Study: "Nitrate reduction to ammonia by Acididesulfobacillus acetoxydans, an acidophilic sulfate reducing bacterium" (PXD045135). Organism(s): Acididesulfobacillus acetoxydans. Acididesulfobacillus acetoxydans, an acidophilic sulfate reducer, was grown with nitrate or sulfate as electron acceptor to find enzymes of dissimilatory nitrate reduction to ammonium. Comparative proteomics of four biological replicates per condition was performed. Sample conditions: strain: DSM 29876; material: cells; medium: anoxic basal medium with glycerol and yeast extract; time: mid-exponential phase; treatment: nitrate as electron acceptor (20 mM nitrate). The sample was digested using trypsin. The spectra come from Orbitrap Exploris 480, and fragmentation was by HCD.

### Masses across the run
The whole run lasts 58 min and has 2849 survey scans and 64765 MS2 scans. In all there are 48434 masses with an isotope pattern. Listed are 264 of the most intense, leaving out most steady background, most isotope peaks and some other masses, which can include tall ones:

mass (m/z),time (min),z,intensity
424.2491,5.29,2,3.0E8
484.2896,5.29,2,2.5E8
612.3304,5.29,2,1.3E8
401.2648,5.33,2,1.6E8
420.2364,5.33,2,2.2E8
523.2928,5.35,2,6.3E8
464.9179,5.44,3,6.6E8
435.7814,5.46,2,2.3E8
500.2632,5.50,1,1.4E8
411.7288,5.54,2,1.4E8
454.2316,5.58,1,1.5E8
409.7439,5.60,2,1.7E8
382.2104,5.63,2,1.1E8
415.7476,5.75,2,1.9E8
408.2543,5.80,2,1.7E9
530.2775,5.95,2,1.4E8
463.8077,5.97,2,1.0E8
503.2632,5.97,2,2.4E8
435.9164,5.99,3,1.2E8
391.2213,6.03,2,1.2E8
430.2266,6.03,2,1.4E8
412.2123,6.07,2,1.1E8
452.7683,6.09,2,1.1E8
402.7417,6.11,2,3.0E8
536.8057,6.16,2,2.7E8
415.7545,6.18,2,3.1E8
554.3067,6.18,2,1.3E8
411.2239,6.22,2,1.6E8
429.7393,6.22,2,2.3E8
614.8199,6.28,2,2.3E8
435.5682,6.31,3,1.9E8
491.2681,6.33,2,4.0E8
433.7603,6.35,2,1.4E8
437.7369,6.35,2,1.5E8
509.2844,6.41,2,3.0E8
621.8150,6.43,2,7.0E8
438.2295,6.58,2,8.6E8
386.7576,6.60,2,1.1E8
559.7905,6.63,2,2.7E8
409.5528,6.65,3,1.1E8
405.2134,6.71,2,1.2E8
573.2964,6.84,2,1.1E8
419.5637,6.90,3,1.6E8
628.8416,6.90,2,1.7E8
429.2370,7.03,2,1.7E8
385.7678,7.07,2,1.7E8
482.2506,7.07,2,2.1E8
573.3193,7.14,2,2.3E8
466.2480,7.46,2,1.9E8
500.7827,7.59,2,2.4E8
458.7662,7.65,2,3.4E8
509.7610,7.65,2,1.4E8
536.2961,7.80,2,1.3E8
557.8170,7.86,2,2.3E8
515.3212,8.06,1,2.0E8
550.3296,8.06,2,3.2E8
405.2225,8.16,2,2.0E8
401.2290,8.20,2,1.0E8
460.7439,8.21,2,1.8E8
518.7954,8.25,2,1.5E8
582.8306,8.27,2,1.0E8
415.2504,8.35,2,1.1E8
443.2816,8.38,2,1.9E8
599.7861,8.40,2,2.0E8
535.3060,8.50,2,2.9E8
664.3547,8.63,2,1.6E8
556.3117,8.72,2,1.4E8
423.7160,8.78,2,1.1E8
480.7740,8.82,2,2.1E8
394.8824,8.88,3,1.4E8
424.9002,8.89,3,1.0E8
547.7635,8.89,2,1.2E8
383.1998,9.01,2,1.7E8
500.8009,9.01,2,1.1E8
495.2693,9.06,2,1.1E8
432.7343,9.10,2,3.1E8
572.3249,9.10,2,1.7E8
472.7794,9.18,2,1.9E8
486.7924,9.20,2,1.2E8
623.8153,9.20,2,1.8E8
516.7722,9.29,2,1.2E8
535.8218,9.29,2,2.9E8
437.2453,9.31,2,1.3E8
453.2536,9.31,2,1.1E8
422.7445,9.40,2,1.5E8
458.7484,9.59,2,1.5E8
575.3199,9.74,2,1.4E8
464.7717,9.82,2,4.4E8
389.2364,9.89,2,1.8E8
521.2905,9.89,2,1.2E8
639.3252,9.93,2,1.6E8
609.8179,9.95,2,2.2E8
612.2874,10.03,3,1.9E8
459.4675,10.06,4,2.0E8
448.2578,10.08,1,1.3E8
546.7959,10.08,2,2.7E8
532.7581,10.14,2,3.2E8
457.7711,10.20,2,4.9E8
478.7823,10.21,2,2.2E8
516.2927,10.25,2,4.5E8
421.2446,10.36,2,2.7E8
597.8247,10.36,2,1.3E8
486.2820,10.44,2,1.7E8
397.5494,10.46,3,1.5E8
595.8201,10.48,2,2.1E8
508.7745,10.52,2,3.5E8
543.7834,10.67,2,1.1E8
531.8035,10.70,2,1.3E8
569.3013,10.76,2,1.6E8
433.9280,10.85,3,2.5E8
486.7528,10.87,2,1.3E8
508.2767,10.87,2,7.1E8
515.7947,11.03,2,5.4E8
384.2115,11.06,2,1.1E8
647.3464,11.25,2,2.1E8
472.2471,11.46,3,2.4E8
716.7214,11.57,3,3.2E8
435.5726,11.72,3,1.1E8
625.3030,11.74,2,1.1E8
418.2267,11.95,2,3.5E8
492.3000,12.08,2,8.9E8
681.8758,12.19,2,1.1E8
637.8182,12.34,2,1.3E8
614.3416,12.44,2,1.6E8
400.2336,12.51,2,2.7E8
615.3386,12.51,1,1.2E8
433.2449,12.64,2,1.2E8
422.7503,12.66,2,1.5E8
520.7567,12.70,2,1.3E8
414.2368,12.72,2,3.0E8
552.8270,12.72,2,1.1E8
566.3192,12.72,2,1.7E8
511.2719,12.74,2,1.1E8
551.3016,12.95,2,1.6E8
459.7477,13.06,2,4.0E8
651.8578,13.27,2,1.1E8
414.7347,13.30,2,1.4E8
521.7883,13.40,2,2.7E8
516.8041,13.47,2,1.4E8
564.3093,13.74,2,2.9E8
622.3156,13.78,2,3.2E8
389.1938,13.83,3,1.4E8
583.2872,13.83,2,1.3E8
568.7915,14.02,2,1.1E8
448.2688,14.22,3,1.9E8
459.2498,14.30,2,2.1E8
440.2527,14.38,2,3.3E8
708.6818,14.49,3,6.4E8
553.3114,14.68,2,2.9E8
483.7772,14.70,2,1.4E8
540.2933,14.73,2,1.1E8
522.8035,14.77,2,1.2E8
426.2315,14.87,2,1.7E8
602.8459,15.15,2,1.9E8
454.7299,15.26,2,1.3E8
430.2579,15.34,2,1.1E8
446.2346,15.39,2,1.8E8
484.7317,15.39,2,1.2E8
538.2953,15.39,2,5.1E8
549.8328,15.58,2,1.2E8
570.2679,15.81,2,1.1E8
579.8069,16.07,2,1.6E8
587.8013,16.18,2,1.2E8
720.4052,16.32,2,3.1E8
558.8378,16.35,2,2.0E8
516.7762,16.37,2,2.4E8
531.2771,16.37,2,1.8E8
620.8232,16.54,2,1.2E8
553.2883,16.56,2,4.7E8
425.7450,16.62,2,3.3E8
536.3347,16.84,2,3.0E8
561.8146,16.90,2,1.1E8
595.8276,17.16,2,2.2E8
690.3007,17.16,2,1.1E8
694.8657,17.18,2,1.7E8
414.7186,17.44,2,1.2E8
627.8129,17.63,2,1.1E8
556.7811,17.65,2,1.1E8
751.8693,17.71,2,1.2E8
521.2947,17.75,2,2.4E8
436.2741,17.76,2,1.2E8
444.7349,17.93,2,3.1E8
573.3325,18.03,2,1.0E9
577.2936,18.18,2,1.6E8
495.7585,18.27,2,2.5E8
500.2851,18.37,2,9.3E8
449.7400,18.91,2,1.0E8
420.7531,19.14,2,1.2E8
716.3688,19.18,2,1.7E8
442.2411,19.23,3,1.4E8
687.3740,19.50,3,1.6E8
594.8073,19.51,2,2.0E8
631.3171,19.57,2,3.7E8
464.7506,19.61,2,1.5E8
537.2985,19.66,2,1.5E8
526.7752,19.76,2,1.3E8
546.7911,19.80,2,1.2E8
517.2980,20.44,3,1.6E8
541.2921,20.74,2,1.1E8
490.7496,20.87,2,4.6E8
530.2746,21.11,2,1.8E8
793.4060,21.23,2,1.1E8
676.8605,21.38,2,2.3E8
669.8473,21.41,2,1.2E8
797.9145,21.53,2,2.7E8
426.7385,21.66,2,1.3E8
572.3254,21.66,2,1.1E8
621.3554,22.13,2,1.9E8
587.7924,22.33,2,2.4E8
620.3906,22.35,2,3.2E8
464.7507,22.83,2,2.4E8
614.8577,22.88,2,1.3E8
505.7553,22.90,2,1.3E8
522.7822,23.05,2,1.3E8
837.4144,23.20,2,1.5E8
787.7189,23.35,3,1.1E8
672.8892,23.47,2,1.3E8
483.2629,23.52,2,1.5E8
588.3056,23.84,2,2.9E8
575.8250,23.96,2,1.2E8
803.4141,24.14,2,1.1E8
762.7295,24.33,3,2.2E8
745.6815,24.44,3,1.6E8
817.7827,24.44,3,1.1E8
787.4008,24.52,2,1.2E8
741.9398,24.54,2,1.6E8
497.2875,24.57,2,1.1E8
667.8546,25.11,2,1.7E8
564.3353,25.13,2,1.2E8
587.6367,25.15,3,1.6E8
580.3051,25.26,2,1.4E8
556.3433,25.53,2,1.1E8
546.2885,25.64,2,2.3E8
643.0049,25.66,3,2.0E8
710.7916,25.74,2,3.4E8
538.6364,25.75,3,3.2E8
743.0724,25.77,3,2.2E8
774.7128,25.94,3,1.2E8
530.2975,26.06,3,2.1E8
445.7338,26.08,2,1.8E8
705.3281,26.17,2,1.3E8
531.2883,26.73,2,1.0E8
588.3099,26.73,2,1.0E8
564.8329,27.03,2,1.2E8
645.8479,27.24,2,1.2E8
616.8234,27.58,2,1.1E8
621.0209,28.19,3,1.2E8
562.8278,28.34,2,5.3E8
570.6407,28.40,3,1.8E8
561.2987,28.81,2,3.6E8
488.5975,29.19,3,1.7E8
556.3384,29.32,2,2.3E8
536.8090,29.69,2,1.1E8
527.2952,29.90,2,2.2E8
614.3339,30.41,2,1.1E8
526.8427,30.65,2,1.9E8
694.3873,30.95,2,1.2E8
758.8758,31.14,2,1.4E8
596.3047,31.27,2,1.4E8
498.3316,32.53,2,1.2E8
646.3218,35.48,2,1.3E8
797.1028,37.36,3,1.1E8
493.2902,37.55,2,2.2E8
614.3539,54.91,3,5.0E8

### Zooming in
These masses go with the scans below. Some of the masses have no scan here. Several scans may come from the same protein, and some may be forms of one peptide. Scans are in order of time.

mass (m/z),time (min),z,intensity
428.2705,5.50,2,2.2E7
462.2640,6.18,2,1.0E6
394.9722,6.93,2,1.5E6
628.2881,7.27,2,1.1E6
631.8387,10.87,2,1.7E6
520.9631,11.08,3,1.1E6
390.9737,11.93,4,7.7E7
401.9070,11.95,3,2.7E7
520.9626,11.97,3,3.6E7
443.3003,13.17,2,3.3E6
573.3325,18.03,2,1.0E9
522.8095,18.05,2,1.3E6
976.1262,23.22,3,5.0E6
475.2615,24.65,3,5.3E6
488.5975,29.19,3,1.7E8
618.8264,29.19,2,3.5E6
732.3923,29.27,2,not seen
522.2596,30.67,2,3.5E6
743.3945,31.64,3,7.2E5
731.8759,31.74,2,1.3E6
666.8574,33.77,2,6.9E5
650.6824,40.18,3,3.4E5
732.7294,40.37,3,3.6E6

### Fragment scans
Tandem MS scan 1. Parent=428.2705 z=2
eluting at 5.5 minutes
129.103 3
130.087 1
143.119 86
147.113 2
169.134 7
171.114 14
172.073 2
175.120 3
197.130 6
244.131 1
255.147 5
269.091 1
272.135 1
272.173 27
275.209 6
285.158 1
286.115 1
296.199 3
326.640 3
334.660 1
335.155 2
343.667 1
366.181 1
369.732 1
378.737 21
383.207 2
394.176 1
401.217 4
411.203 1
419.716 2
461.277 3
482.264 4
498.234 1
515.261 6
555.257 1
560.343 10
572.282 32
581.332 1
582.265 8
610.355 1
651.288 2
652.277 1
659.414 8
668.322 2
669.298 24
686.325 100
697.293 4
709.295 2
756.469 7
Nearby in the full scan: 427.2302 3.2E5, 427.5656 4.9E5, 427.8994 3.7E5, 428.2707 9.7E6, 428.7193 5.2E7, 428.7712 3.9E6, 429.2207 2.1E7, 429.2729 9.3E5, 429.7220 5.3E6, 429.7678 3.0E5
Peak annotations:
y1-18: 129.103
y1-17: 130.087
y1: 147.113
a2: 169.134
b2: 197.130
y2: 275.209
b3: 296.199
y7-18^2+: 369.732
y7^2+: 378.737
y4: 461.277
y5: 560.343
b6: 581.332
y6: 659.414
y7: 756.469
Proposed peptide: VPVVADKK (very high, 99%)
Protein: CBS domain protein (DEACI_0293, A0A8S0XUR8)
Looks chimeric with: GINGNEPR/2 at m/z 428.72, with b2 171.114, y1 175.120, y2 272.173, b3 285.158, y3 401.217, y4 515.261, y5 572.282, y6 686.325

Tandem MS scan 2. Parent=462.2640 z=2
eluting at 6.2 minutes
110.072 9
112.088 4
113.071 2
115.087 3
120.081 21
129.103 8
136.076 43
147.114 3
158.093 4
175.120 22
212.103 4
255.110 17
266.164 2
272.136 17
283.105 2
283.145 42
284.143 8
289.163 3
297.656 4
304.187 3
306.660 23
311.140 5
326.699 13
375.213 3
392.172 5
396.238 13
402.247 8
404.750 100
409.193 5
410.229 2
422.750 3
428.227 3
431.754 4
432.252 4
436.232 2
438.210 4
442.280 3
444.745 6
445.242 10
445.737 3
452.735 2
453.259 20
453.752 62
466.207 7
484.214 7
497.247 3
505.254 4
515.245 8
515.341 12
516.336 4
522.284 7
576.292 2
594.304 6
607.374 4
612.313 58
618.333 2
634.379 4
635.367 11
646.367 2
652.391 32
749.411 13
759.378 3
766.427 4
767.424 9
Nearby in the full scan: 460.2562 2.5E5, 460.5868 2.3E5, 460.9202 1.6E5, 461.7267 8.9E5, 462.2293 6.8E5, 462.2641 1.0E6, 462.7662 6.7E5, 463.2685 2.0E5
Peak annotations:
imm(H): 110.072
imm(R-17): 112.088
y1-17: 158.093
y1: 175.120
b2-17: 255.110
b2: 272.136
y2: 289.163
y5^2+: 326.699
b6^2+: 375.213
b3-17: 392.172
y6-17^2+: 396.238
y3: 402.247
y6^2+: 404.750
b3: 409.193
parent-18^2+: 453.259
parent-17^2+: 453.752
b4-17: 505.254
b4: 522.284
a5: 607.374
b5-17: 618.333
b5: 635.367
y5: 652.391
b6: 749.411
Proposed peptide: DRHLINR (very high, 99%)
Protein: Dihydropteroate synthase, DHPS (DEACI_1300, A0A8S0XC08)

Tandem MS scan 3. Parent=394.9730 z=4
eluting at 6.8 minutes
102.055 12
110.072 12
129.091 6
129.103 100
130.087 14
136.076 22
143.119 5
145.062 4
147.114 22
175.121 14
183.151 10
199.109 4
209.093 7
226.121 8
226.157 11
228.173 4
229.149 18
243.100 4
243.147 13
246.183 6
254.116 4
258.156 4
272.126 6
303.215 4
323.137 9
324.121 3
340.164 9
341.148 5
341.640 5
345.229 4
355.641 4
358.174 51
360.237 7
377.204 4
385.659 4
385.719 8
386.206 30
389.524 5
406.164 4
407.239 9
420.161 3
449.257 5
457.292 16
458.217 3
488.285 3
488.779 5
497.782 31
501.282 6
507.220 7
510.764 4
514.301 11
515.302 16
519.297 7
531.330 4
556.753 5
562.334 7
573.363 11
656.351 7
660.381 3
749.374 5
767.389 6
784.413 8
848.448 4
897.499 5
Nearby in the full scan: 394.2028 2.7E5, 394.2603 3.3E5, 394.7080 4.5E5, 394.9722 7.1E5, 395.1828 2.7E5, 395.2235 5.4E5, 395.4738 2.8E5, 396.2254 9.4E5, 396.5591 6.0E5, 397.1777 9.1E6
Peak annotations:
imm(H): 110.072
y1-18: 129.103
y1-17: 130.087
y1: 147.114
b2-17: 226.121
y2-18: 228.173
b2: 243.147
y2: 246.183
b3-18: 340.164
b3-17: 341.148
b3: 358.174
y10^3+: 407.239
y7^2+: 449.257
y12^3+: 488.285
y8^2+: 497.782
y4-18: 501.282
y4: 519.297
y5: 656.351
int PLQHW(ox)A: 749.374
y6-17: 767.389
y6: 784.413
y7: 897.499
Proposed peptide: NKDPKPLQHW(ox)AVK (moderate, 70%)
Protein: Dihydropteroate synthase, DHPS (DEACI_1300, A0A8S0XC08), if the peptide is right

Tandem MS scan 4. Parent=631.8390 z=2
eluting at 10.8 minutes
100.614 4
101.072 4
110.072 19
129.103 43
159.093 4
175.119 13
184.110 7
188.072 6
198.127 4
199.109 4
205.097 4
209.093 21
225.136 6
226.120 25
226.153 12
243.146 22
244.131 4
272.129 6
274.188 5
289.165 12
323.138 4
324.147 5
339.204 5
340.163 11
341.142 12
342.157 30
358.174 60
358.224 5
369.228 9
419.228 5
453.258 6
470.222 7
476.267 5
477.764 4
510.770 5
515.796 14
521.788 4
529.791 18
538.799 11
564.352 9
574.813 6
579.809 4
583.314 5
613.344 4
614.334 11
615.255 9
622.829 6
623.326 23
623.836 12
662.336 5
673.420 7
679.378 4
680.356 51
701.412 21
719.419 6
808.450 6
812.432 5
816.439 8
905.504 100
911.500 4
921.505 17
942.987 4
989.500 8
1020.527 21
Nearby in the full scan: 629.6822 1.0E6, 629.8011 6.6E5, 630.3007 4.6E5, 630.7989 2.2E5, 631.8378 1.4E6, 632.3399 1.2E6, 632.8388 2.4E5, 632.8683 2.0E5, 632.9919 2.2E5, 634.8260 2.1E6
Peak annotations:
imm(Q): 101.072
imm(H): 110.072
imm(W): 159.093
y1: 205.097
b2-18: 225.136
b2-17: 226.120
b2: 243.146
int KD: 244.131
y2-18: 324.147
int PLQ: 339.204
b3-18: 340.163
b3-17: 341.142
y2: 342.157
b3: 358.174
y7^2+: 453.258
y3: 470.222
int PLQH: 476.267
y8^2+: 510.770
b9^2+: 529.791
int PKPLQ: 564.352
y9^2+: 574.813
b5: 583.314
parent-18^2+: 622.829
parent-17^2+: 623.326
y5: 680.356
int PKPLQH: 701.412
y6: 808.450
y7: 905.504
b8: 921.505
y8: 1020.527
Proposed peptide: NKDPKPLQHW (very high, 99%)
Protein: Dihydropteroate synthase, DHPS (DEACI_1300, A0A8S0XC08)

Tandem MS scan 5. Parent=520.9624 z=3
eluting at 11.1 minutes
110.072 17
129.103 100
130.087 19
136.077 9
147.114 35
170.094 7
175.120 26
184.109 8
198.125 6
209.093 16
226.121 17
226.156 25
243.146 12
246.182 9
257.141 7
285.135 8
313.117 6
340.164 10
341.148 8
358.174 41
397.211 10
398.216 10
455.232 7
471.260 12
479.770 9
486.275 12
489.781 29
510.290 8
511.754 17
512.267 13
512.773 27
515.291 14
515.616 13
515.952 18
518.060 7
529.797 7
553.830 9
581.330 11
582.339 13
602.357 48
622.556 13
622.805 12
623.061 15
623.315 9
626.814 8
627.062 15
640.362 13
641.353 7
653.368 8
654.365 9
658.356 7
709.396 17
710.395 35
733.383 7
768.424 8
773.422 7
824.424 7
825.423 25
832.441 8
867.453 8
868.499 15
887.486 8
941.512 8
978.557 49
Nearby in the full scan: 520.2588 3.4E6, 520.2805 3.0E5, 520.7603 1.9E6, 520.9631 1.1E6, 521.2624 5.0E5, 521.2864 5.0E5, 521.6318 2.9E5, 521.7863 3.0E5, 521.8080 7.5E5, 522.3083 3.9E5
Against scan 4, this peptide measures about 298.20 Da heavier. The peaks in common include scan 4's b2, b3 and b9^2+. Shifted by that mass, divided by the ion's charge: scan 4's y2 to 640.362 (y5 here), y3 to 768.424 (y6 here), y5 to 978.557 (y8 here), y7^2+ to 602.357 (y10^2+ here).
Peak annotations:
imm(H): 110.072
y1-18: 129.103
y1-17: 130.087
y1: 147.114
b2-17: 226.121
b2: 243.146
y2: 246.182
b3-18: 340.164
b3-17: 341.148
b3: 358.174
b4: 455.232
y4-17: 486.275
y8^2+: 489.781
parent-17^3+: 515.291
b9^2+: 529.797
y9^2+: 553.830
y10^2+: 602.357
y5: 640.362
b11^2+: 658.356
int PLQHWA: 733.383
y6: 768.424
y8: 978.557
Proposed peptide: NKDPKPLQHWAVK (very high, 99%)
Protein: Dihydropteroate synthase, DHPS (DEACI_1300, A0A8S0XC08)
Looks chimeric with: GGTDGAALSYK/2 at m/z 520.26, with y3 397.211, y5 581.330, y7 709.396, y8 824.424

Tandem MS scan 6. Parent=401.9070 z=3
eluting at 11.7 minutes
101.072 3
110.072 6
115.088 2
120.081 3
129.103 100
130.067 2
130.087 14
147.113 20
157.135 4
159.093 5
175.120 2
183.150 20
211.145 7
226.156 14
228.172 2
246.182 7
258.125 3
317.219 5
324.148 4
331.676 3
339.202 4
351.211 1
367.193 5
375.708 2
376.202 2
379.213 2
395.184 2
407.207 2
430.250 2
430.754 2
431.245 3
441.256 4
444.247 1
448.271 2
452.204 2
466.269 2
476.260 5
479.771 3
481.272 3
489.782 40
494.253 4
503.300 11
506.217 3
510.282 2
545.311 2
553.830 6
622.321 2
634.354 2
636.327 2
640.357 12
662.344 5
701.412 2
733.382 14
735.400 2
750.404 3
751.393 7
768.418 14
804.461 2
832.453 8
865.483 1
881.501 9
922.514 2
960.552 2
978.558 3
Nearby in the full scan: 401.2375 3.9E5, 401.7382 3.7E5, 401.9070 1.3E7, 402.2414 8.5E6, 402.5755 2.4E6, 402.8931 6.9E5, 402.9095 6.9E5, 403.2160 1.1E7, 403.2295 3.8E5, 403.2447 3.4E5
Relative to scan 5, the neutral mass is about 357.17 Da lighter. The peaks in common include that scan's y1, y2, y5, y6, y8, y8^2+ and y9^2+. Moved by the same mass, divided by the ion's charge: scan 5's b9^2+ to 351.211 (b6^2+ here), b11^2+ to 479.771 (b8^2+ here).
Peak annotations:
imm(Q): 101.072
imm(H): 110.072
y1-18: 129.103
y1-17: 130.087
y1: 147.113
imm(W): 159.093
int PL-28: 183.150
int PL: 211.145
b2: 226.156
y2-18: 228.172
y2: 246.182
int WA: 258.125
y3: 317.219
int HW: 324.148
int PLQ: 339.202
b6^2+: 351.211
y6-17^2+: 376.202
int LQH: 379.213
int HWA: 395.184
y7^2+: 441.256
b7^2+: 444.247
int QHW: 452.204
int PLQH: 476.260
b8^2+: 479.771
y8-17^2+: 481.272
y8^2+: 489.782
int HWAV: 494.253
y4: 503.300
y9-17^2+: 545.311
y9^2+: 553.830
y5: 640.357
int PLQHW: 662.344
b6: 701.412
int PLQHWA: 733.382
y6-17: 751.393
y6: 768.418
y7: 881.501
y8: 978.558
Proposed peptide: PKPLQHWAVK (very high, 99%)
Protein: Dihydropteroate synthase, DHPS (DEACI_1300, A0A8S0XC08)

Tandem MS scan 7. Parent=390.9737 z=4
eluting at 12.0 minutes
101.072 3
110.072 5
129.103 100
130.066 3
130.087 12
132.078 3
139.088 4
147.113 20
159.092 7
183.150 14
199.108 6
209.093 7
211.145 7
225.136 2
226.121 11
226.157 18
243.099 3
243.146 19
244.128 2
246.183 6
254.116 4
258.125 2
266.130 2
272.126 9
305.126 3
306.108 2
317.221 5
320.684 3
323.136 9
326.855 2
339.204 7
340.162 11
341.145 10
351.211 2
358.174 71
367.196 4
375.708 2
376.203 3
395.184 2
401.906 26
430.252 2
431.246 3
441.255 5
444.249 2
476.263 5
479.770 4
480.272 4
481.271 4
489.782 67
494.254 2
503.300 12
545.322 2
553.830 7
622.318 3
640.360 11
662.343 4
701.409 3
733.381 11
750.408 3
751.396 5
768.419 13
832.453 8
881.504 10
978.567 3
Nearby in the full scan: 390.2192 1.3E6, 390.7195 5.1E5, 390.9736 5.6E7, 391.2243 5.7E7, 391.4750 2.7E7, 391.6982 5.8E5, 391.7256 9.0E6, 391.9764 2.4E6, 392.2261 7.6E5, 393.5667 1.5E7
The same neutral mass as scan 5, in a different charge state. Shared peaks include that scan's b2, b3, y1, y2, y5, y6, y8^2+ and y9^2+.
Peak annotations:
imm(Q): 101.072
imm(H): 110.072
y1-18: 129.103
y1-17: 130.087
y1: 147.113
imm(W): 159.092
int PL-28: 183.150
int PL: 211.145
b2-18: 225.136
b2-17: 226.121
int PK: 226.157
b2: 243.146
y2: 246.183
int WA: 258.125
y3: 317.221
y5^2+: 320.684
y8^3+: 326.855
int PLQ: 339.204
b3-18: 340.162
b3-17: 341.145
b3: 358.174
y6-17^2+: 376.203
int HWA: 395.184
y10^3+: 401.906
y7^2+: 441.255
int PLQH: 476.263
y8-17^2+: 481.271
y8^2+: 489.782
int HWAV: 494.254
y4: 503.300
y9-17^2+: 545.322
y9^2+: 553.830
y5: 640.360
int PLQHW: 662.343
int PKPLQH: 701.409
int PLQHWA: 733.381
y6-17: 751.396
y6: 768.419
y7: 881.504
Proposed peptide: NKDPKPLQHWAVK (very high, 99%)
Protein: Dihydropteroate synthase, DHPS (DEACI_1300, A0A8S0XC08)

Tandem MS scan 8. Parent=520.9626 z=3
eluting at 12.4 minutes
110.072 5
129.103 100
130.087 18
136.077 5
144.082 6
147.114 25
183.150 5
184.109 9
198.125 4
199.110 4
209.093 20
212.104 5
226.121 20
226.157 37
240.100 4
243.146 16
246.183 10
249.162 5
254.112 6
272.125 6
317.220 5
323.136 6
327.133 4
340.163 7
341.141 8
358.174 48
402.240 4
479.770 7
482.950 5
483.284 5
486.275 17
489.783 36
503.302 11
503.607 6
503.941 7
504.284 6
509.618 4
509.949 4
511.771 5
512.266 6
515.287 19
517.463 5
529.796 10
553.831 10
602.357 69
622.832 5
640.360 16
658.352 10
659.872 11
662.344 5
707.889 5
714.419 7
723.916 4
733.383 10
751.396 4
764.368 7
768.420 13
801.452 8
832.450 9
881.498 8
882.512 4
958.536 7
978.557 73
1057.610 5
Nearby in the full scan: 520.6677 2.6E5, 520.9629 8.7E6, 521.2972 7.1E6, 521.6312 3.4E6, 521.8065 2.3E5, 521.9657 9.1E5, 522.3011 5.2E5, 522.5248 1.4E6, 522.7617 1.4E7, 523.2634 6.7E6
Same neutral mass as scan 7, in a different charge state and at about the same time. The peaks in common include scan 7's y2, y3, y4, y5, y6, y7, y8^2+ and y9^2+.
Peak annotations:
imm(H): 110.072
y1-18: 129.103
y1-17: 130.087
y1: 147.114
b2-17: 226.121
int PK: 226.157
b2: 243.146
y2: 246.183
y3: 317.220
b3-18: 340.163
b3: 358.174
y12^3+: 482.950
y12^3+ M+1: 483.284
y4-17: 486.275
y8^2+: 489.783
y4: 503.302
parent-17^3+: 515.287
b9^2+: 529.796
y9^2+: 553.831
y10^2+: 602.357
b10^2+: 622.832
y5: 640.360
b11^2+: 658.352
y11^2+: 659.872
int PLQHW: 662.344
b12^2+: 707.889
y12^2+: 723.916
int PLQHWA: 733.383
y6-17: 751.396
y6: 768.420
y7: 881.498
y8: 978.557
Proposed peptide: NKDPKPLQHWAVK (very high, 99%)
Protein: Dihydropteroate synthase, DHPS (DEACI_1300, A0A8S0XC08)

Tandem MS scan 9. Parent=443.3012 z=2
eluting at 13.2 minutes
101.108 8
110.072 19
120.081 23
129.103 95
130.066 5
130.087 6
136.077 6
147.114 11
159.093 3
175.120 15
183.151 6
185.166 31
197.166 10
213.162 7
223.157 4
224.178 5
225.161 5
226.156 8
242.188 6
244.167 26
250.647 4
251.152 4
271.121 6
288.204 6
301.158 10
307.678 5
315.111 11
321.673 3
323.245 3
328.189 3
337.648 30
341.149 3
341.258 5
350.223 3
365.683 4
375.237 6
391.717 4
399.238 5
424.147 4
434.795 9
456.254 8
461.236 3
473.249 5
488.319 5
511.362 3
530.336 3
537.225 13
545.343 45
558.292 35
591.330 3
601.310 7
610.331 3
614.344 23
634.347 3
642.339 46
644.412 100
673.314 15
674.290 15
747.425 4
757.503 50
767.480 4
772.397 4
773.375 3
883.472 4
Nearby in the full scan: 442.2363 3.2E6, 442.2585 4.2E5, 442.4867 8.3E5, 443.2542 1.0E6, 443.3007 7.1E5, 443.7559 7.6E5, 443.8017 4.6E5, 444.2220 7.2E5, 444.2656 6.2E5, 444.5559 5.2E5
Peak annotations:
a1: 101.108
y1: 175.120
b2-18: 224.178
b2-17: 225.161
b2: 242.188
b3-18: 323.245
b3: 341.258
y3: 375.237
y4: 488.319
b5: 511.362
y5: 545.343
y6: 644.412
y7: 757.503
Proposed peptide: KLVGIISR (very high, 98%)
Protein: CBS domain protein (DEACI_0293, A0A8S0XUR8)

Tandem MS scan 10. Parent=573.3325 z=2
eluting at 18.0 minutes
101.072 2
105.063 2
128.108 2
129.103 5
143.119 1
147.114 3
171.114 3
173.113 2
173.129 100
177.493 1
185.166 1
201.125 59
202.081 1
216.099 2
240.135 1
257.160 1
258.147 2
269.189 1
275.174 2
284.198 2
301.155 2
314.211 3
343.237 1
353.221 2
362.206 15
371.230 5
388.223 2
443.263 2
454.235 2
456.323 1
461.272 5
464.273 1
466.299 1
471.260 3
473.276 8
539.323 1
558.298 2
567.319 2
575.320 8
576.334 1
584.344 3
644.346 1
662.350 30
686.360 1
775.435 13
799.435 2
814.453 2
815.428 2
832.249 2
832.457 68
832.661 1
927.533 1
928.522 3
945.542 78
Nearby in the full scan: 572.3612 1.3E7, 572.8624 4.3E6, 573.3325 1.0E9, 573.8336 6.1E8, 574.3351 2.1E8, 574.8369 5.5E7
Peak annotations:
imm(Q): 101.072
y1-18: 129.103
int LG-28: 143.119
y1: 147.114
int LG: 171.114
a2: 173.129
b2: 201.125
int SQ: 216.099
y2-17: 258.147
y2: 275.174
int LGL: 284.198
int SNV: 301.155
b3: 314.211
a4: 343.237
b4-18: 353.221
y3: 362.206
b4: 371.230
y7^2+: 388.223
y4-18: 443.263
y4: 461.272
y9-18^2+: 464.273
y9^2+: 473.276
y5-17: 558.298
y5: 575.320
y6-18: 644.346
y6: 662.350
y7: 775.435
y8-18: 814.453
y8-17: 815.428
y8: 832.457
y9-18: 927.533
y9-17: 928.522
y9: 945.542
Proposed peptide: TVLGLSNVSQK (very high, 99%)
Protein: Dihydropteroate synthase, DHPS (DEACI_1300, A0A8S0XC08)

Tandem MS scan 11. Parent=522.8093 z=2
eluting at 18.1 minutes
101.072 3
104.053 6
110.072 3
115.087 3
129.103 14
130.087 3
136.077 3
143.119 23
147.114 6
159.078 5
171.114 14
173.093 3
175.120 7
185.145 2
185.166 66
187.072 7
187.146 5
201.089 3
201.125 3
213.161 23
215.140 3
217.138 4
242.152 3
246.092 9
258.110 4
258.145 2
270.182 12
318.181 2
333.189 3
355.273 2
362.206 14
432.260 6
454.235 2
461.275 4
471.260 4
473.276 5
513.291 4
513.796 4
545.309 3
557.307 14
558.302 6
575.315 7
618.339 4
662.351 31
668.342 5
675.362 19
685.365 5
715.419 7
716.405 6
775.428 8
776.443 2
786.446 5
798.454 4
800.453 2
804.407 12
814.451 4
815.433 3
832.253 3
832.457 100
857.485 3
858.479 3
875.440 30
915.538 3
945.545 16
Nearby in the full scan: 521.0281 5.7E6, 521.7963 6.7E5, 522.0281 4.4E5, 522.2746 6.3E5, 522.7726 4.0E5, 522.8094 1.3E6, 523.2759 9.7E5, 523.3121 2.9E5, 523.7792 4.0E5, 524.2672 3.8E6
Compared with scan 10, the neutral mass is about 101.05 Da lighter. The two peak together, so the shorter may have broken off the longer in the ion source. The peaks in common include that scan's y3, y4, y5, y6, y7, y8, y9 and y9^2+. Moved by the same mass: that scan's b3 to 213.161 (b2 here), b4 to 270.182 (b3 here).
Peak annotations:
imm(Q): 101.072
y1-18: 129.103
y1-17: 130.087
int LG-28: 143.119
y1: 147.114
int LG: 171.114
a2: 185.166
int LS: 201.125
b2: 213.161
y2-17: 258.145
b3: 270.182
y3: 362.206
y4: 461.275
y9^2+: 473.276
y5-18: 557.307
y5: 575.315
y6: 662.351
y7: 775.428
y8-18: 814.451
y8-17: 815.433
y8: 832.457
y9: 945.545
Proposed peptide: VLGLSNVSQK (very high, 99%)
Protein: Dihydropteroate synthase, DHPS (DEACI_1300, A0A8S0XC08)

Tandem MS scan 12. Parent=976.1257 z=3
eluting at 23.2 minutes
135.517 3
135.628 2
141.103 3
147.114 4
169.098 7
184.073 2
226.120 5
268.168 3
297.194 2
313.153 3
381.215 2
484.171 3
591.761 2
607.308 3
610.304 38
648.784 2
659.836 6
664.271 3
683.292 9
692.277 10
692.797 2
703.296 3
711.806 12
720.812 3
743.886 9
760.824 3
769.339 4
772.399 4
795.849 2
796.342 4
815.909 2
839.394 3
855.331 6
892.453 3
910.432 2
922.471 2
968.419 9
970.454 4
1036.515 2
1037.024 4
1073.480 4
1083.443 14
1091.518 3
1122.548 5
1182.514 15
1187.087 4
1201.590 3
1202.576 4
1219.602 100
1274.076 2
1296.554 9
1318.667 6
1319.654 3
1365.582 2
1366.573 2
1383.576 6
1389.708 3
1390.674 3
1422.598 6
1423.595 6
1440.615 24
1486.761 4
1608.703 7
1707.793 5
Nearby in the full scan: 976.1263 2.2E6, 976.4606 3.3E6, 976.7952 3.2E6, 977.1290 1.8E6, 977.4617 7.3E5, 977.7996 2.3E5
Peak annotations:
int PA-28: 141.103
y1: 147.114
int PA: 169.098
int GPA: 226.120
int PAV: 268.168
int SGPA: 313.153
y3: 381.215
b5: 484.171
b11^2+: 591.761
y5: 607.308
y10^2+: 610.304
b12^2+: 648.784
y11^2+: 659.836
a7: 664.271
b13-18^2+: 683.292
b7: 692.277
b14-18^2+: 711.806
b14^2+: 720.812
y13^2+: 743.886
b15-17^2+: 760.824
b15^2+: 769.339
y14^2+: 772.399
b16-18^2+: 795.849
b16-17^2+: 796.342
y15^2+: 815.909
b8: 855.331
y7: 892.453
y17^2+: 922.471
b9: 968.419
parent-17^3+: 970.454
y19^2+: 1036.515
y19^2+ M+1: 1037.024
b21-18^2+: 1073.480
b10: 1083.443
y9: 1122.548
b11: 1182.514
y10-18: 1201.590
y10-17: 1202.576
y10: 1219.602
b12: 1296.554
y11: 1318.667
b13-18: 1365.582
b13-17: 1366.573
b13: 1383.576
y12: 1389.708
b14-18: 1422.598
b14-17: 1423.595
b14: 1440.615
y13: 1486.761
b16: 1608.703
b17: 1707.793
Proposed peptide: (pyro)-QEEGGAHYLDVNSGPAVPTEERPEAYK (very high, 99%)
Protein: Dihydropteroate synthase, DHPS (DEACI_1300, A0A8S0XC08)

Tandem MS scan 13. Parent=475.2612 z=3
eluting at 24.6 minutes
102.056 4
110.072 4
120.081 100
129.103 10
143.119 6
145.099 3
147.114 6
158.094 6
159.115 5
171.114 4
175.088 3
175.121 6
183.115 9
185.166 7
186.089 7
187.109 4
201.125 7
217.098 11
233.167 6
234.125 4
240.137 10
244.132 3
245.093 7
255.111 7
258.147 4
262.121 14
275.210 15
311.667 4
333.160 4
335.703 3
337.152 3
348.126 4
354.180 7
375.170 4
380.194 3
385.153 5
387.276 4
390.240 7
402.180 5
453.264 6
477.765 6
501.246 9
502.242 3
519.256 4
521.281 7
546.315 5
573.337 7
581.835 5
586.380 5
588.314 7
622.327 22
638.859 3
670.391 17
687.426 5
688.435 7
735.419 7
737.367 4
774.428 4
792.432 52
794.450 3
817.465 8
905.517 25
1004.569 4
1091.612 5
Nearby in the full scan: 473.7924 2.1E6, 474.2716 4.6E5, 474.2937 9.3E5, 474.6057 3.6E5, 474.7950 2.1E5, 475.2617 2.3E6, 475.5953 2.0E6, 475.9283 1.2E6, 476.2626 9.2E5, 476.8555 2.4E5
Peak annotations:
imm(F): 120.081
y1-18: 129.103
int IG-28: 143.119
y1: 147.114
int NA-28: 158.094
int IG: 171.114
int NA: 186.089
y3-17^2+: 187.109
a2: 234.125
int ASV-18: 240.137
int DK: 244.132
b2-17: 245.093
int ASV: 258.147
b2: 262.121
y2: 275.210
y5^2+: 311.667
b3: 333.160
int TMD: 348.126
y3: 390.240
b4-18: 402.180
y8^2+: 453.264
b5-18: 501.246
b5-17: 502.242
b5: 519.256
y4: 521.281
y10^2+: 546.315
y11^2+: 581.835
y5: 622.327
y12^2+: 638.859
y6: 735.419
y7-18: 774.428
y7: 792.432
y8: 905.517
y10: 1091.612
Proposed peptide: FNASVIGLTMDKK (very high, 99%)
Protein: Dihydropteroate synthase, DHPS (DEACI_1300, A0A8S0XC08)

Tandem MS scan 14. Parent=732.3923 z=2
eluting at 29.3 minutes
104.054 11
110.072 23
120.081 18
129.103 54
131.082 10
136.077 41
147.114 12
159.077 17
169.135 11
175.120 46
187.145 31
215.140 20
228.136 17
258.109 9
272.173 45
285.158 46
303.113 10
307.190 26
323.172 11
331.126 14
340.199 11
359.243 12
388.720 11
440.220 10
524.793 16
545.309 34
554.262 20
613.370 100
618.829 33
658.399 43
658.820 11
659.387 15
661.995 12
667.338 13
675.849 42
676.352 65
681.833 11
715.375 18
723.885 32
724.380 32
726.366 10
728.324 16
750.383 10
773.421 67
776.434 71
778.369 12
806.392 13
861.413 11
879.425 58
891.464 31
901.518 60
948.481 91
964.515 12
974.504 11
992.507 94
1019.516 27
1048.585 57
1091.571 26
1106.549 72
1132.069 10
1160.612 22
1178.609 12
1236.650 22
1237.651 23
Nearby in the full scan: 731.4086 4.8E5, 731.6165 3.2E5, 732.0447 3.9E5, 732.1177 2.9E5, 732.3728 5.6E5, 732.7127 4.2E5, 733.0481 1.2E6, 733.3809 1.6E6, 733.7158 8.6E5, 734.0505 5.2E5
Peak annotations:
imm(M): 104.054
imm(F): 120.081
y1: 175.120
b2: 228.136
int GEA: 258.109
b3: 285.158
int NGM: 303.113
y3: 359.243
y9^2+: 524.793
y5: 545.309
y11^2+: 618.829
y6: 658.399
y12-17^2+: 667.338
y12^2+: 675.849
y12^2+ M+1: 676.352
parent-17^2+: 723.885
parent-17^2+ M+1: 724.380
y7: 773.421
b7: 806.392
y8: 901.518
y9: 1048.585
y11: 1236.650
y11 M+1: 1237.651
Proposed peptide: INGMFKDIGEALR (very high, 99%)
Protein: Dihydropteroate synthase, DHPS (DEACI_1300, A0A8S0XC08)
Looks chimeric with: TLSDHPVELVSAGDYPEVLR/3 at m/z 733.05, with b2 215.140, b5 554.262, y5 613.370, b7 750.383, y6 776.434, b8 879.425, y7 891.464, y8 948.481, b9 992.507, y10 1106.549, b11 1178.609

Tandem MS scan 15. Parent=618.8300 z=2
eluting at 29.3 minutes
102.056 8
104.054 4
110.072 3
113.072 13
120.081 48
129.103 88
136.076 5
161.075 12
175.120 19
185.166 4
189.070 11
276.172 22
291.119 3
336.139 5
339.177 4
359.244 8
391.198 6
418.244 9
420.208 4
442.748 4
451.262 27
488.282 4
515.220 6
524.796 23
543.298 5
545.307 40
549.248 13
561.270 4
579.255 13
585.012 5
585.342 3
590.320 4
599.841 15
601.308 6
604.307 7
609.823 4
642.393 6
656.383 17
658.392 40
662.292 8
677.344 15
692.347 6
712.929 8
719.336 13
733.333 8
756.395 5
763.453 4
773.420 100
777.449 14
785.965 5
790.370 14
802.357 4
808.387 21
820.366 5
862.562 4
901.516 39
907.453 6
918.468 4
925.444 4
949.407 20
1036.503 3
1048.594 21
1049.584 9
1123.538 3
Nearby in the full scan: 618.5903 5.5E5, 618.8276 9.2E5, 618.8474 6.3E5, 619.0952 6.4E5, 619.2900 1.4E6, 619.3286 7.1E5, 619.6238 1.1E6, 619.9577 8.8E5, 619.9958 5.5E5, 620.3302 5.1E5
Against scan 14, the neutral mass is about 227.12 Da lighter. Shared peaks include that scan's y1, y3, y5, y6, y7, y8, y9 and y9^2+.
Peak annotations:
imm(E): 102.056
imm(M): 104.054
imm(F): 120.081
a2: 161.075
y1: 175.120
b2: 189.070
int FK: 276.172
b3: 336.139
y3: 359.244
int FKD: 391.198
y8-17^2+: 442.748
y8^2+: 451.262
y4: 488.282
y9^2+: 524.796
y5: 545.307
y10^2+: 590.320
parent-18^2+: 609.823
y6: 658.392
b6: 692.347
y7-17: 756.395
y7: 773.420
y8: 901.516
y9: 1048.594
Proposed peptide: GMFKDIGEALR (very high, 99%)
Protein: Dihydropteroate synthase, DHPS (DEACI_1300, A0A8S0XC08)

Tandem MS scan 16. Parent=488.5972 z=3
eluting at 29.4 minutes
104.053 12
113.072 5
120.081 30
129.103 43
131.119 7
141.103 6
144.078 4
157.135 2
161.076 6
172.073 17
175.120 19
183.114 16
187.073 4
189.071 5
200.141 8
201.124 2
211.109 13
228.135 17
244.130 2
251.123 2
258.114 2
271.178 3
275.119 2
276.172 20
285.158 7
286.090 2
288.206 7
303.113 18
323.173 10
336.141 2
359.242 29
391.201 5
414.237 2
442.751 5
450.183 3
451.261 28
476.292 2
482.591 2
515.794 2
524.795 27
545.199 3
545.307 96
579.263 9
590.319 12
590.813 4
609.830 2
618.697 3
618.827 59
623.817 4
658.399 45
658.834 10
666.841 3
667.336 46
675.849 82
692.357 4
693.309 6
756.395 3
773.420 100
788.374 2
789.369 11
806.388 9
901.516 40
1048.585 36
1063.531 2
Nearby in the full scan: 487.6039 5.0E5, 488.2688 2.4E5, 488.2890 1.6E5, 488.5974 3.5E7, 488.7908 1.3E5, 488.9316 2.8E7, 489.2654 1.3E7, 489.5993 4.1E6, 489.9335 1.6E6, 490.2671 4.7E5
The same neutral mass as scan 14, in a different charge state and at about the same time. The peaks in common include that scan's y3, y5, y7, y8, y9, y9^2+, y11^2+ and y12^2+.
Peak annotations:
imm(M): 104.053
imm(F): 120.081
int NG-28: 144.078
int GM-28: 161.076
int NG: 172.073
y1: 175.120
int GE: 187.073
int GM: 189.071
a2: 200.141
b2-17: 211.109
b2: 228.135
int KD: 244.130
y2-17: 271.178
int FK: 276.172
b3: 285.158
y2: 288.206
int NGM: 303.113
int GMF: 336.141
y3: 359.242
int FKD: 391.201
int KDIG: 414.237
y8-17^2+: 442.751
int NGMF: 450.183
y8^2+: 451.261
parent-18^3+: 482.591
y9-18^2+: 515.794
y9^2+: 524.795
y5: 545.307
y10^2+: 590.319
y11^2+: 618.827
y12-18^2+: 666.841
y12-17^2+: 667.336
y12^2+: 675.849
y7-17: 756.395
y7: 773.420
b7-18: 788.374
b7-17: 789.369
b7: 806.388
y8: 901.516
y9: 1048.585
Proposed peptide: INGMFKDIGEALR (very high, 99%)
Protein: Dihydropteroate synthase, DHPS (DEACI_1300, A0A8S0XC08)

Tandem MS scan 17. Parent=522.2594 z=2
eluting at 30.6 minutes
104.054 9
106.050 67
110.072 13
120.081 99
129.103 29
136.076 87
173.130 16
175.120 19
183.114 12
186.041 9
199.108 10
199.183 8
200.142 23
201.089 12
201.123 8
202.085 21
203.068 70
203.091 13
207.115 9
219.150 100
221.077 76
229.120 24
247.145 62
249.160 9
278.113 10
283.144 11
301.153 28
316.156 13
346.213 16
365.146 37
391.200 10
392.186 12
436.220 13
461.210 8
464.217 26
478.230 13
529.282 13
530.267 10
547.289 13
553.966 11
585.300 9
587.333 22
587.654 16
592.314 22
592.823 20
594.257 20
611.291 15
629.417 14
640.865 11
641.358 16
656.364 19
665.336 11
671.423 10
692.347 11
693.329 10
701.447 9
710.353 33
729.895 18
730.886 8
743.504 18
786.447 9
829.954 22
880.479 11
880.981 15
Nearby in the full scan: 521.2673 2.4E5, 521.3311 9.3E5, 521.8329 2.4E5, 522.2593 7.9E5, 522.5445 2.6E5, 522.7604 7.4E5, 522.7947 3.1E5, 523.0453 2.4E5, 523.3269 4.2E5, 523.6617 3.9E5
Peak annotations:
y1: 106.050
imm(F): 120.081
imm(Y): 136.076
int LD-28: 201.123
int SN: 202.085
y2-18: 203.068
a2: 219.150
y2: 221.077
int LD: 229.120
b2: 247.145
int NY: 278.113
int VSN: 301.153
b3: 346.213
int SNY: 365.146
int NYL: 391.200
int YLD: 392.186
int VSNY: 464.217
int SNYL: 478.230
b5-18: 529.282
b5-17: 530.267
b5: 547.289
b6-18: 692.347
b6-17: 693.329
b6: 710.353
Proposed peptide: FVVSNYLDS (very high, 99%)
Protein: CBS domain protein (DEACI_0293, A0A8S0XUR8)

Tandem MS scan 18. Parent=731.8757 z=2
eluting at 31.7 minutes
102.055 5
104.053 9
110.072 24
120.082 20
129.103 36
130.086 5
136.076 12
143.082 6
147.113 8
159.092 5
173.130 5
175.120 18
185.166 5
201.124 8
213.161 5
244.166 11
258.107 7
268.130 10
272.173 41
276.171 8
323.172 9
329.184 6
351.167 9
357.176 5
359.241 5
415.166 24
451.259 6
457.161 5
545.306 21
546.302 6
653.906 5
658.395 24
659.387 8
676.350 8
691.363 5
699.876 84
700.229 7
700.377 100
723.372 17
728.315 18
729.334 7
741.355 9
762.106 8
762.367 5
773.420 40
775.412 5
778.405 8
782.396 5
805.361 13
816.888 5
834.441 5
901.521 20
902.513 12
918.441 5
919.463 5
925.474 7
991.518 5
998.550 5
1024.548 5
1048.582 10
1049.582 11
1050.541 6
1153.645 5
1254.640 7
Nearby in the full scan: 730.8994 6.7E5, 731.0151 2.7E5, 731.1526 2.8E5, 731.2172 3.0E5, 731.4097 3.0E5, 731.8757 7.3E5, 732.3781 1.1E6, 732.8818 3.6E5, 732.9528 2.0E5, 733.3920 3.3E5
Compared with scan 16, this peptide measures about 1.03 Da lighter. The peaks in common include scan 16's y1, y3, y5, y7, y8, y8^2+ and y9. Shifted by that mass: that scan's b7 to 805.361.
Peak annotations:
imm(E): 102.055
imm(M): 104.053
imm(F): 120.082
y1: 175.120
int GEA: 258.107
b3: 268.130
b4-64: 351.167
y3: 359.241
b4: 415.166
y8^2+: 451.259
y5: 545.306
y6: 658.395
parent-64^2+: 699.876
parent-64^2+ M+1: 700.377
b7-64: 741.355
y7: 773.420
b7: 805.361
y8: 901.521
b8: 918.441
y9: 1048.582
y9 M+1: 1049.582
Proposed peptide: IN(-nh3)GM(ox)FKDIGEALR (moderate, 70%)
Protein: Dihydropteroate synthase, DHPS (DEACI_1300, A0A8S0XC08), if the peptide is right

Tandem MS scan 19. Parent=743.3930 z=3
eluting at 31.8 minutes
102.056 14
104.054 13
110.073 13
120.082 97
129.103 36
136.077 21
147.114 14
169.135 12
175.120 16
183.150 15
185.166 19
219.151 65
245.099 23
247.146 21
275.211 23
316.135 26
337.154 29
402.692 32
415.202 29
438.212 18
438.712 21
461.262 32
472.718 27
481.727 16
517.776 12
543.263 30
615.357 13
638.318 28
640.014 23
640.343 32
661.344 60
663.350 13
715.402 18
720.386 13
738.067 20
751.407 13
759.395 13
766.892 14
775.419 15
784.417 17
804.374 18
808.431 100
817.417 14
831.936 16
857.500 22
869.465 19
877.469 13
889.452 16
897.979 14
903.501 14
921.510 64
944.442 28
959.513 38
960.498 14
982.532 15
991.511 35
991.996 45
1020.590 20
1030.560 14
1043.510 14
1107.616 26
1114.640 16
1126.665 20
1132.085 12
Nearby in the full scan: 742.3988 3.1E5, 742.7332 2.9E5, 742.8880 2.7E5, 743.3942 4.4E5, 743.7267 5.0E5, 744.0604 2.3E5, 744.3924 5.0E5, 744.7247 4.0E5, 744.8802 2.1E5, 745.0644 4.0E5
Peak annotations:
imm(M): 104.054
imm(F): 120.082
y1-18: 129.103
y1: 147.114
a2: 219.151
int PM(ox): 245.099
b2: 247.146
y2: 275.211
int PM(ox)A: 316.135
int PM(ox)AV: 415.202
y8^2+: 461.262
int PM(ox)AVQ: 543.263
y5: 638.318
b6: 661.344
y13^2+: 720.386
y6: 751.407
y14-18^2+: 775.419
y14^2+: 784.417
y7: 808.431
y16^2+: 869.465
y8-18: 903.501
y8: 921.510
y18-64^2+: 959.513
y18^2+: 991.511
y9: 1020.590
y10: 1107.616
Proposed peptide: VFPM(ox)AVQFNASVIGLTM(ox)DKK (very high, 99%)
Protein: Dihydropteroate synthase, DHPS (DEACI_1300, A0A8S0XC08)

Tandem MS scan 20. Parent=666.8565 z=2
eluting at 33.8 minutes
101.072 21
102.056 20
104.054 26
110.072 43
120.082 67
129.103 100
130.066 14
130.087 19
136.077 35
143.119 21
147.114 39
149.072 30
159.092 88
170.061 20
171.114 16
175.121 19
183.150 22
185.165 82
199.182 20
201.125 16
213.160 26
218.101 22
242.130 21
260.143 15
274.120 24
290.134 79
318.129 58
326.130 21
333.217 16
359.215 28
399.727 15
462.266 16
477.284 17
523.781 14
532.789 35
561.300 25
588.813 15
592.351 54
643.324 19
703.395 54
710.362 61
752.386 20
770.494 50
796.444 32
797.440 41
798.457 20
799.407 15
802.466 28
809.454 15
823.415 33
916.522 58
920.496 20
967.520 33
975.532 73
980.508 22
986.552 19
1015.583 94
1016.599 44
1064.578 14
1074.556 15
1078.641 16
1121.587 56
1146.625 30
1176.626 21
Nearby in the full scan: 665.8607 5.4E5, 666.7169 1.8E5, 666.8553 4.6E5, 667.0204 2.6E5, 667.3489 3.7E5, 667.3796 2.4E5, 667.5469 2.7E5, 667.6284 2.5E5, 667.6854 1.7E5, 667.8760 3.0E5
Peak annotations:
imm(Q): 101.072
imm(E): 102.056
imm(M): 104.054
y1-18: 129.103
y1-17: 130.087
y1: 147.114
imm(W): 159.092
a2: 290.134
b2: 318.129
y3: 333.217
y4: 462.266
y6: 703.395
y7: 802.466
y8: 916.522
y9: 1015.583
y10: 1146.625
Proposed peptide: WMVNVLQEVSK (very high, 99%)
Protein: Dihydropteroate synthase, DHPS (DEACI_1300, A0A8S0XC08)
Looks chimeric with: MGHIELAAPVSHIWYFK/3 at m/z 667.01, with b3 326.130, y4 643.324, b8 823.415, y7 980.508, y9 1176.626

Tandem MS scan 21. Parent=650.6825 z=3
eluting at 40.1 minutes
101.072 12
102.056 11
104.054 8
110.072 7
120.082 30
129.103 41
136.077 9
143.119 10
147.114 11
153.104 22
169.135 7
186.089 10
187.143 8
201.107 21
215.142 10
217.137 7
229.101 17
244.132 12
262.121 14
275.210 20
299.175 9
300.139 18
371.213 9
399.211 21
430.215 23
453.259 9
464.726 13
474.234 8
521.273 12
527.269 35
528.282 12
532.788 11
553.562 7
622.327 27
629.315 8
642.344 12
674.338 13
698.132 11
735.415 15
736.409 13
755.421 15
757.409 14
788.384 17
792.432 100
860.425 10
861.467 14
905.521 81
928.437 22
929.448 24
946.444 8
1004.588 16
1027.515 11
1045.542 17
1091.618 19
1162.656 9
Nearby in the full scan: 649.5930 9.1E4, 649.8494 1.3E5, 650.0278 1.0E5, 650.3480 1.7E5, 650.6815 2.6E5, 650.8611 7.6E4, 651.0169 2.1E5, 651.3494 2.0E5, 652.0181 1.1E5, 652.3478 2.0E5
Relative to scan 13, this peptide measures about 526.26 Da heavier. Shared peaks include that scan's y2, y4, y5, y6, y7, y8, y8^2+ and y10. Shifted by that mass: scan 13's b2 to 788.384 (b7 here).
Peak annotations:
imm(Q): 101.072
imm(M): 104.054
imm(F): 120.082
y1-18: 129.103
y1: 147.114
int NA: 186.089
a2: 201.107
int LT: 215.142
b2: 229.101
int DK: 244.132
int FN: 262.121
y2: 275.210
int AVQ: 299.175
b3: 300.139
a4: 371.213
b4: 399.211
int MAVQ: 430.215
y8^2+: 453.259
y4: 521.273
b5: 527.269
y5: 622.327
b6: 674.338
y6: 735.415
b7: 788.384
y7: 792.432
y16^2+: 861.467
y8: 905.521
b9-18: 928.437
b9-18 M+1: 929.448
b9: 946.444
y9: 1004.588
b10-18: 1027.515
y10: 1091.618
y11: 1162.656
Proposed peptide: PMAVQFNASVIGLTMDKK (very high, 99%)
Protein: Dihydropteroate synthase, DHPS (DEACI_1300, A0A8S0XC08)

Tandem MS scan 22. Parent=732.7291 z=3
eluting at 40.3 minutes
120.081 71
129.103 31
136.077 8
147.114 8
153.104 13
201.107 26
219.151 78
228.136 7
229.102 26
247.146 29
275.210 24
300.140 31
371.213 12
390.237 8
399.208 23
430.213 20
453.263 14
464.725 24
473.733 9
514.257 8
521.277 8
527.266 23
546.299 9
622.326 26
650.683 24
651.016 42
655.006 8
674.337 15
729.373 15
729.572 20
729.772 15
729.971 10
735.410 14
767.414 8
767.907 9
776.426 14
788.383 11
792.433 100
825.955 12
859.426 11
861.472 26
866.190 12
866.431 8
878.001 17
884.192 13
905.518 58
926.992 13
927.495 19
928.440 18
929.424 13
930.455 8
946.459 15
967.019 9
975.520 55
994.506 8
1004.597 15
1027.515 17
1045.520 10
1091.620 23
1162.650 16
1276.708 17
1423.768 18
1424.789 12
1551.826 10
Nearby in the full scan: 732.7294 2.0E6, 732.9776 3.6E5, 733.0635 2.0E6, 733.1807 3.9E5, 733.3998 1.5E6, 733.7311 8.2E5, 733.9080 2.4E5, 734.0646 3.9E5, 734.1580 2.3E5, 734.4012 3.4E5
Against scan 19, the neutral mass is about 31.99 Da lighter. The peaks in common include that scan's b2, y1 and y2. Moved by the same mass, divided by the ion's charge: that scan's y18^2+ to 975.520.
Peak annotations:
imm(F): 120.081
y1-18: 129.103
y1: 147.114
int PM-28: 201.107
a2: 219.151
int VQ: 228.136
int PM: 229.102
b2: 247.146
y2: 275.210
int PMA: 300.140
y3: 390.237
int PMAV: 399.208
int MAVQ: 430.213
y8^2+: 453.263
y4: 521.277
int PMAVQ: 527.266
y5: 622.326
y18^3+: 650.683
y18^3+ M+1: 651.016
int PMAVQF: 674.337
y6: 735.410
y14-18^2+: 767.414
y14-17^2+: 767.907
y14^2+: 776.426
y7: 792.433
y15^2+: 825.955
y16^2+: 861.472
y8: 905.518
y17^2+: 926.992
y17^2+ M+1: 927.495
y18^2+: 975.520
y10: 1091.620
y11: 1162.650
y12: 1276.708
y13: 1423.768
y14: 1551.826
Proposed peptide: VFPMAVQFNASVIGLTMDKK (very high, 99%)
Protein: Dihydropteroate synthase, DHPS (DEACI_1300, A0A8S0XC08)

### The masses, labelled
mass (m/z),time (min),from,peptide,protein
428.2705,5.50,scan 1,VPVVADKK,CBS domain protein (A0A8S0XUR8)
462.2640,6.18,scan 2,DRHLINR,"Dihydropteroate synthase, DHPS (A0A8S0XC08)"
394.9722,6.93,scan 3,NKDPKPLQHW(ox)AVK (uncertain),"Dihydropteroate synthase, DHPS (A0A8S0XC08), if the peptide is right"
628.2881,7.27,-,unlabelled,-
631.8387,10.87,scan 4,NKDPKPLQHW,"Dihydropteroate synthase, DHPS (A0A8S0XC08)"
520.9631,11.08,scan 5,NKDPKPLQHWAVK,"Dihydropteroate synthase, DHPS (A0A8S0XC08)"
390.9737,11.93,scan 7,NKDPKPLQHWAVK,"Dihydropteroate synthase, DHPS (A0A8S0XC08)"
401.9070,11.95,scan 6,PKPLQHWAVK,"Dihydropteroate synthase, DHPS (A0A8S0XC08)"
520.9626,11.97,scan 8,NKDPKPLQHWAVK,"Dihydropteroate synthase, DHPS (A0A8S0XC08)"
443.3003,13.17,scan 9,KLVGIISR,CBS domain protein (A0A8S0XUR8)
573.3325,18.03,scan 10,TVLGLSNVSQK,"Dihydropteroate synthase, DHPS (A0A8S0XC08)"
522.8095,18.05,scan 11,VLGLSNVSQK,"Dihydropteroate synthase, DHPS (A0A8S0XC08)"
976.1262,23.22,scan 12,(pyro)-QEEGGAHYLDVNSGPAVPTEERPEAYK,"Dihydropteroate synthase, DHPS (A0A8S0XC08)"
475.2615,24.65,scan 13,FNASVIGLTMDKK,"Dihydropteroate synthase, DHPS (A0A8S0XC08)"
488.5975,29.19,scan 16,INGMFKDIGEALR,"Dihydropteroate synthase, DHPS (A0A8S0XC08)"
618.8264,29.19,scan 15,GMFKDIGEALR,"Dihydropteroate synthase, DHPS (A0A8S0XC08)"
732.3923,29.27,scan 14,INGMFKDIGEALR,"Dihydropteroate synthase, DHPS (A0A8S0XC08)"
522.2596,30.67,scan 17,FVVSNYLDS,CBS domain protein (A0A8S0XUR8)
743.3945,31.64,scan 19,VFPM(ox)AVQFNASVIGLTM(ox)DKK,"Dihydropteroate synthase, DHPS (A0A8S0XC08)"
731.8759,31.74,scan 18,IN(-nh3)GM(ox)FKDIGEALR (uncertain),"Dihydropteroate synthase, DHPS (A0A8S0XC08), if the peptide is right"
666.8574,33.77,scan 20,WMVNVLQEVSK,"Dihydropteroate synthase, DHPS (A0A8S0XC08)"
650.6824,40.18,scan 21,PMAVQFNASVIGLTMDKK,"Dihydropteroate synthase, DHPS (A0A8S0XC08)"
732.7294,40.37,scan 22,VFPMAVQFNASVIGLTMDKK,"Dihydropteroate synthase, DHPS (A0A8S0XC08)"

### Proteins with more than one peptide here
- Scans 1, 9 and 17: 3 peptides of CBS domain protein (DEACI_0293, A0A8S0XUR8). These scans cover residues 120-134 and 140-148 of its 148 residues.
- Scans 2, 4, 5, 6, 7, 8, 10, 11, 12, 13, 14, 15, 16, 19, 20, 21 and 22: 13 peptides of Dihydropteroate synthase, DHPS (DEACI_1300, A0A8S0XC08). These scans cover residues 8-71, 110-129, 195-205 and 208-214 of its 264 residues. Scans 3 and 18 may belong here too.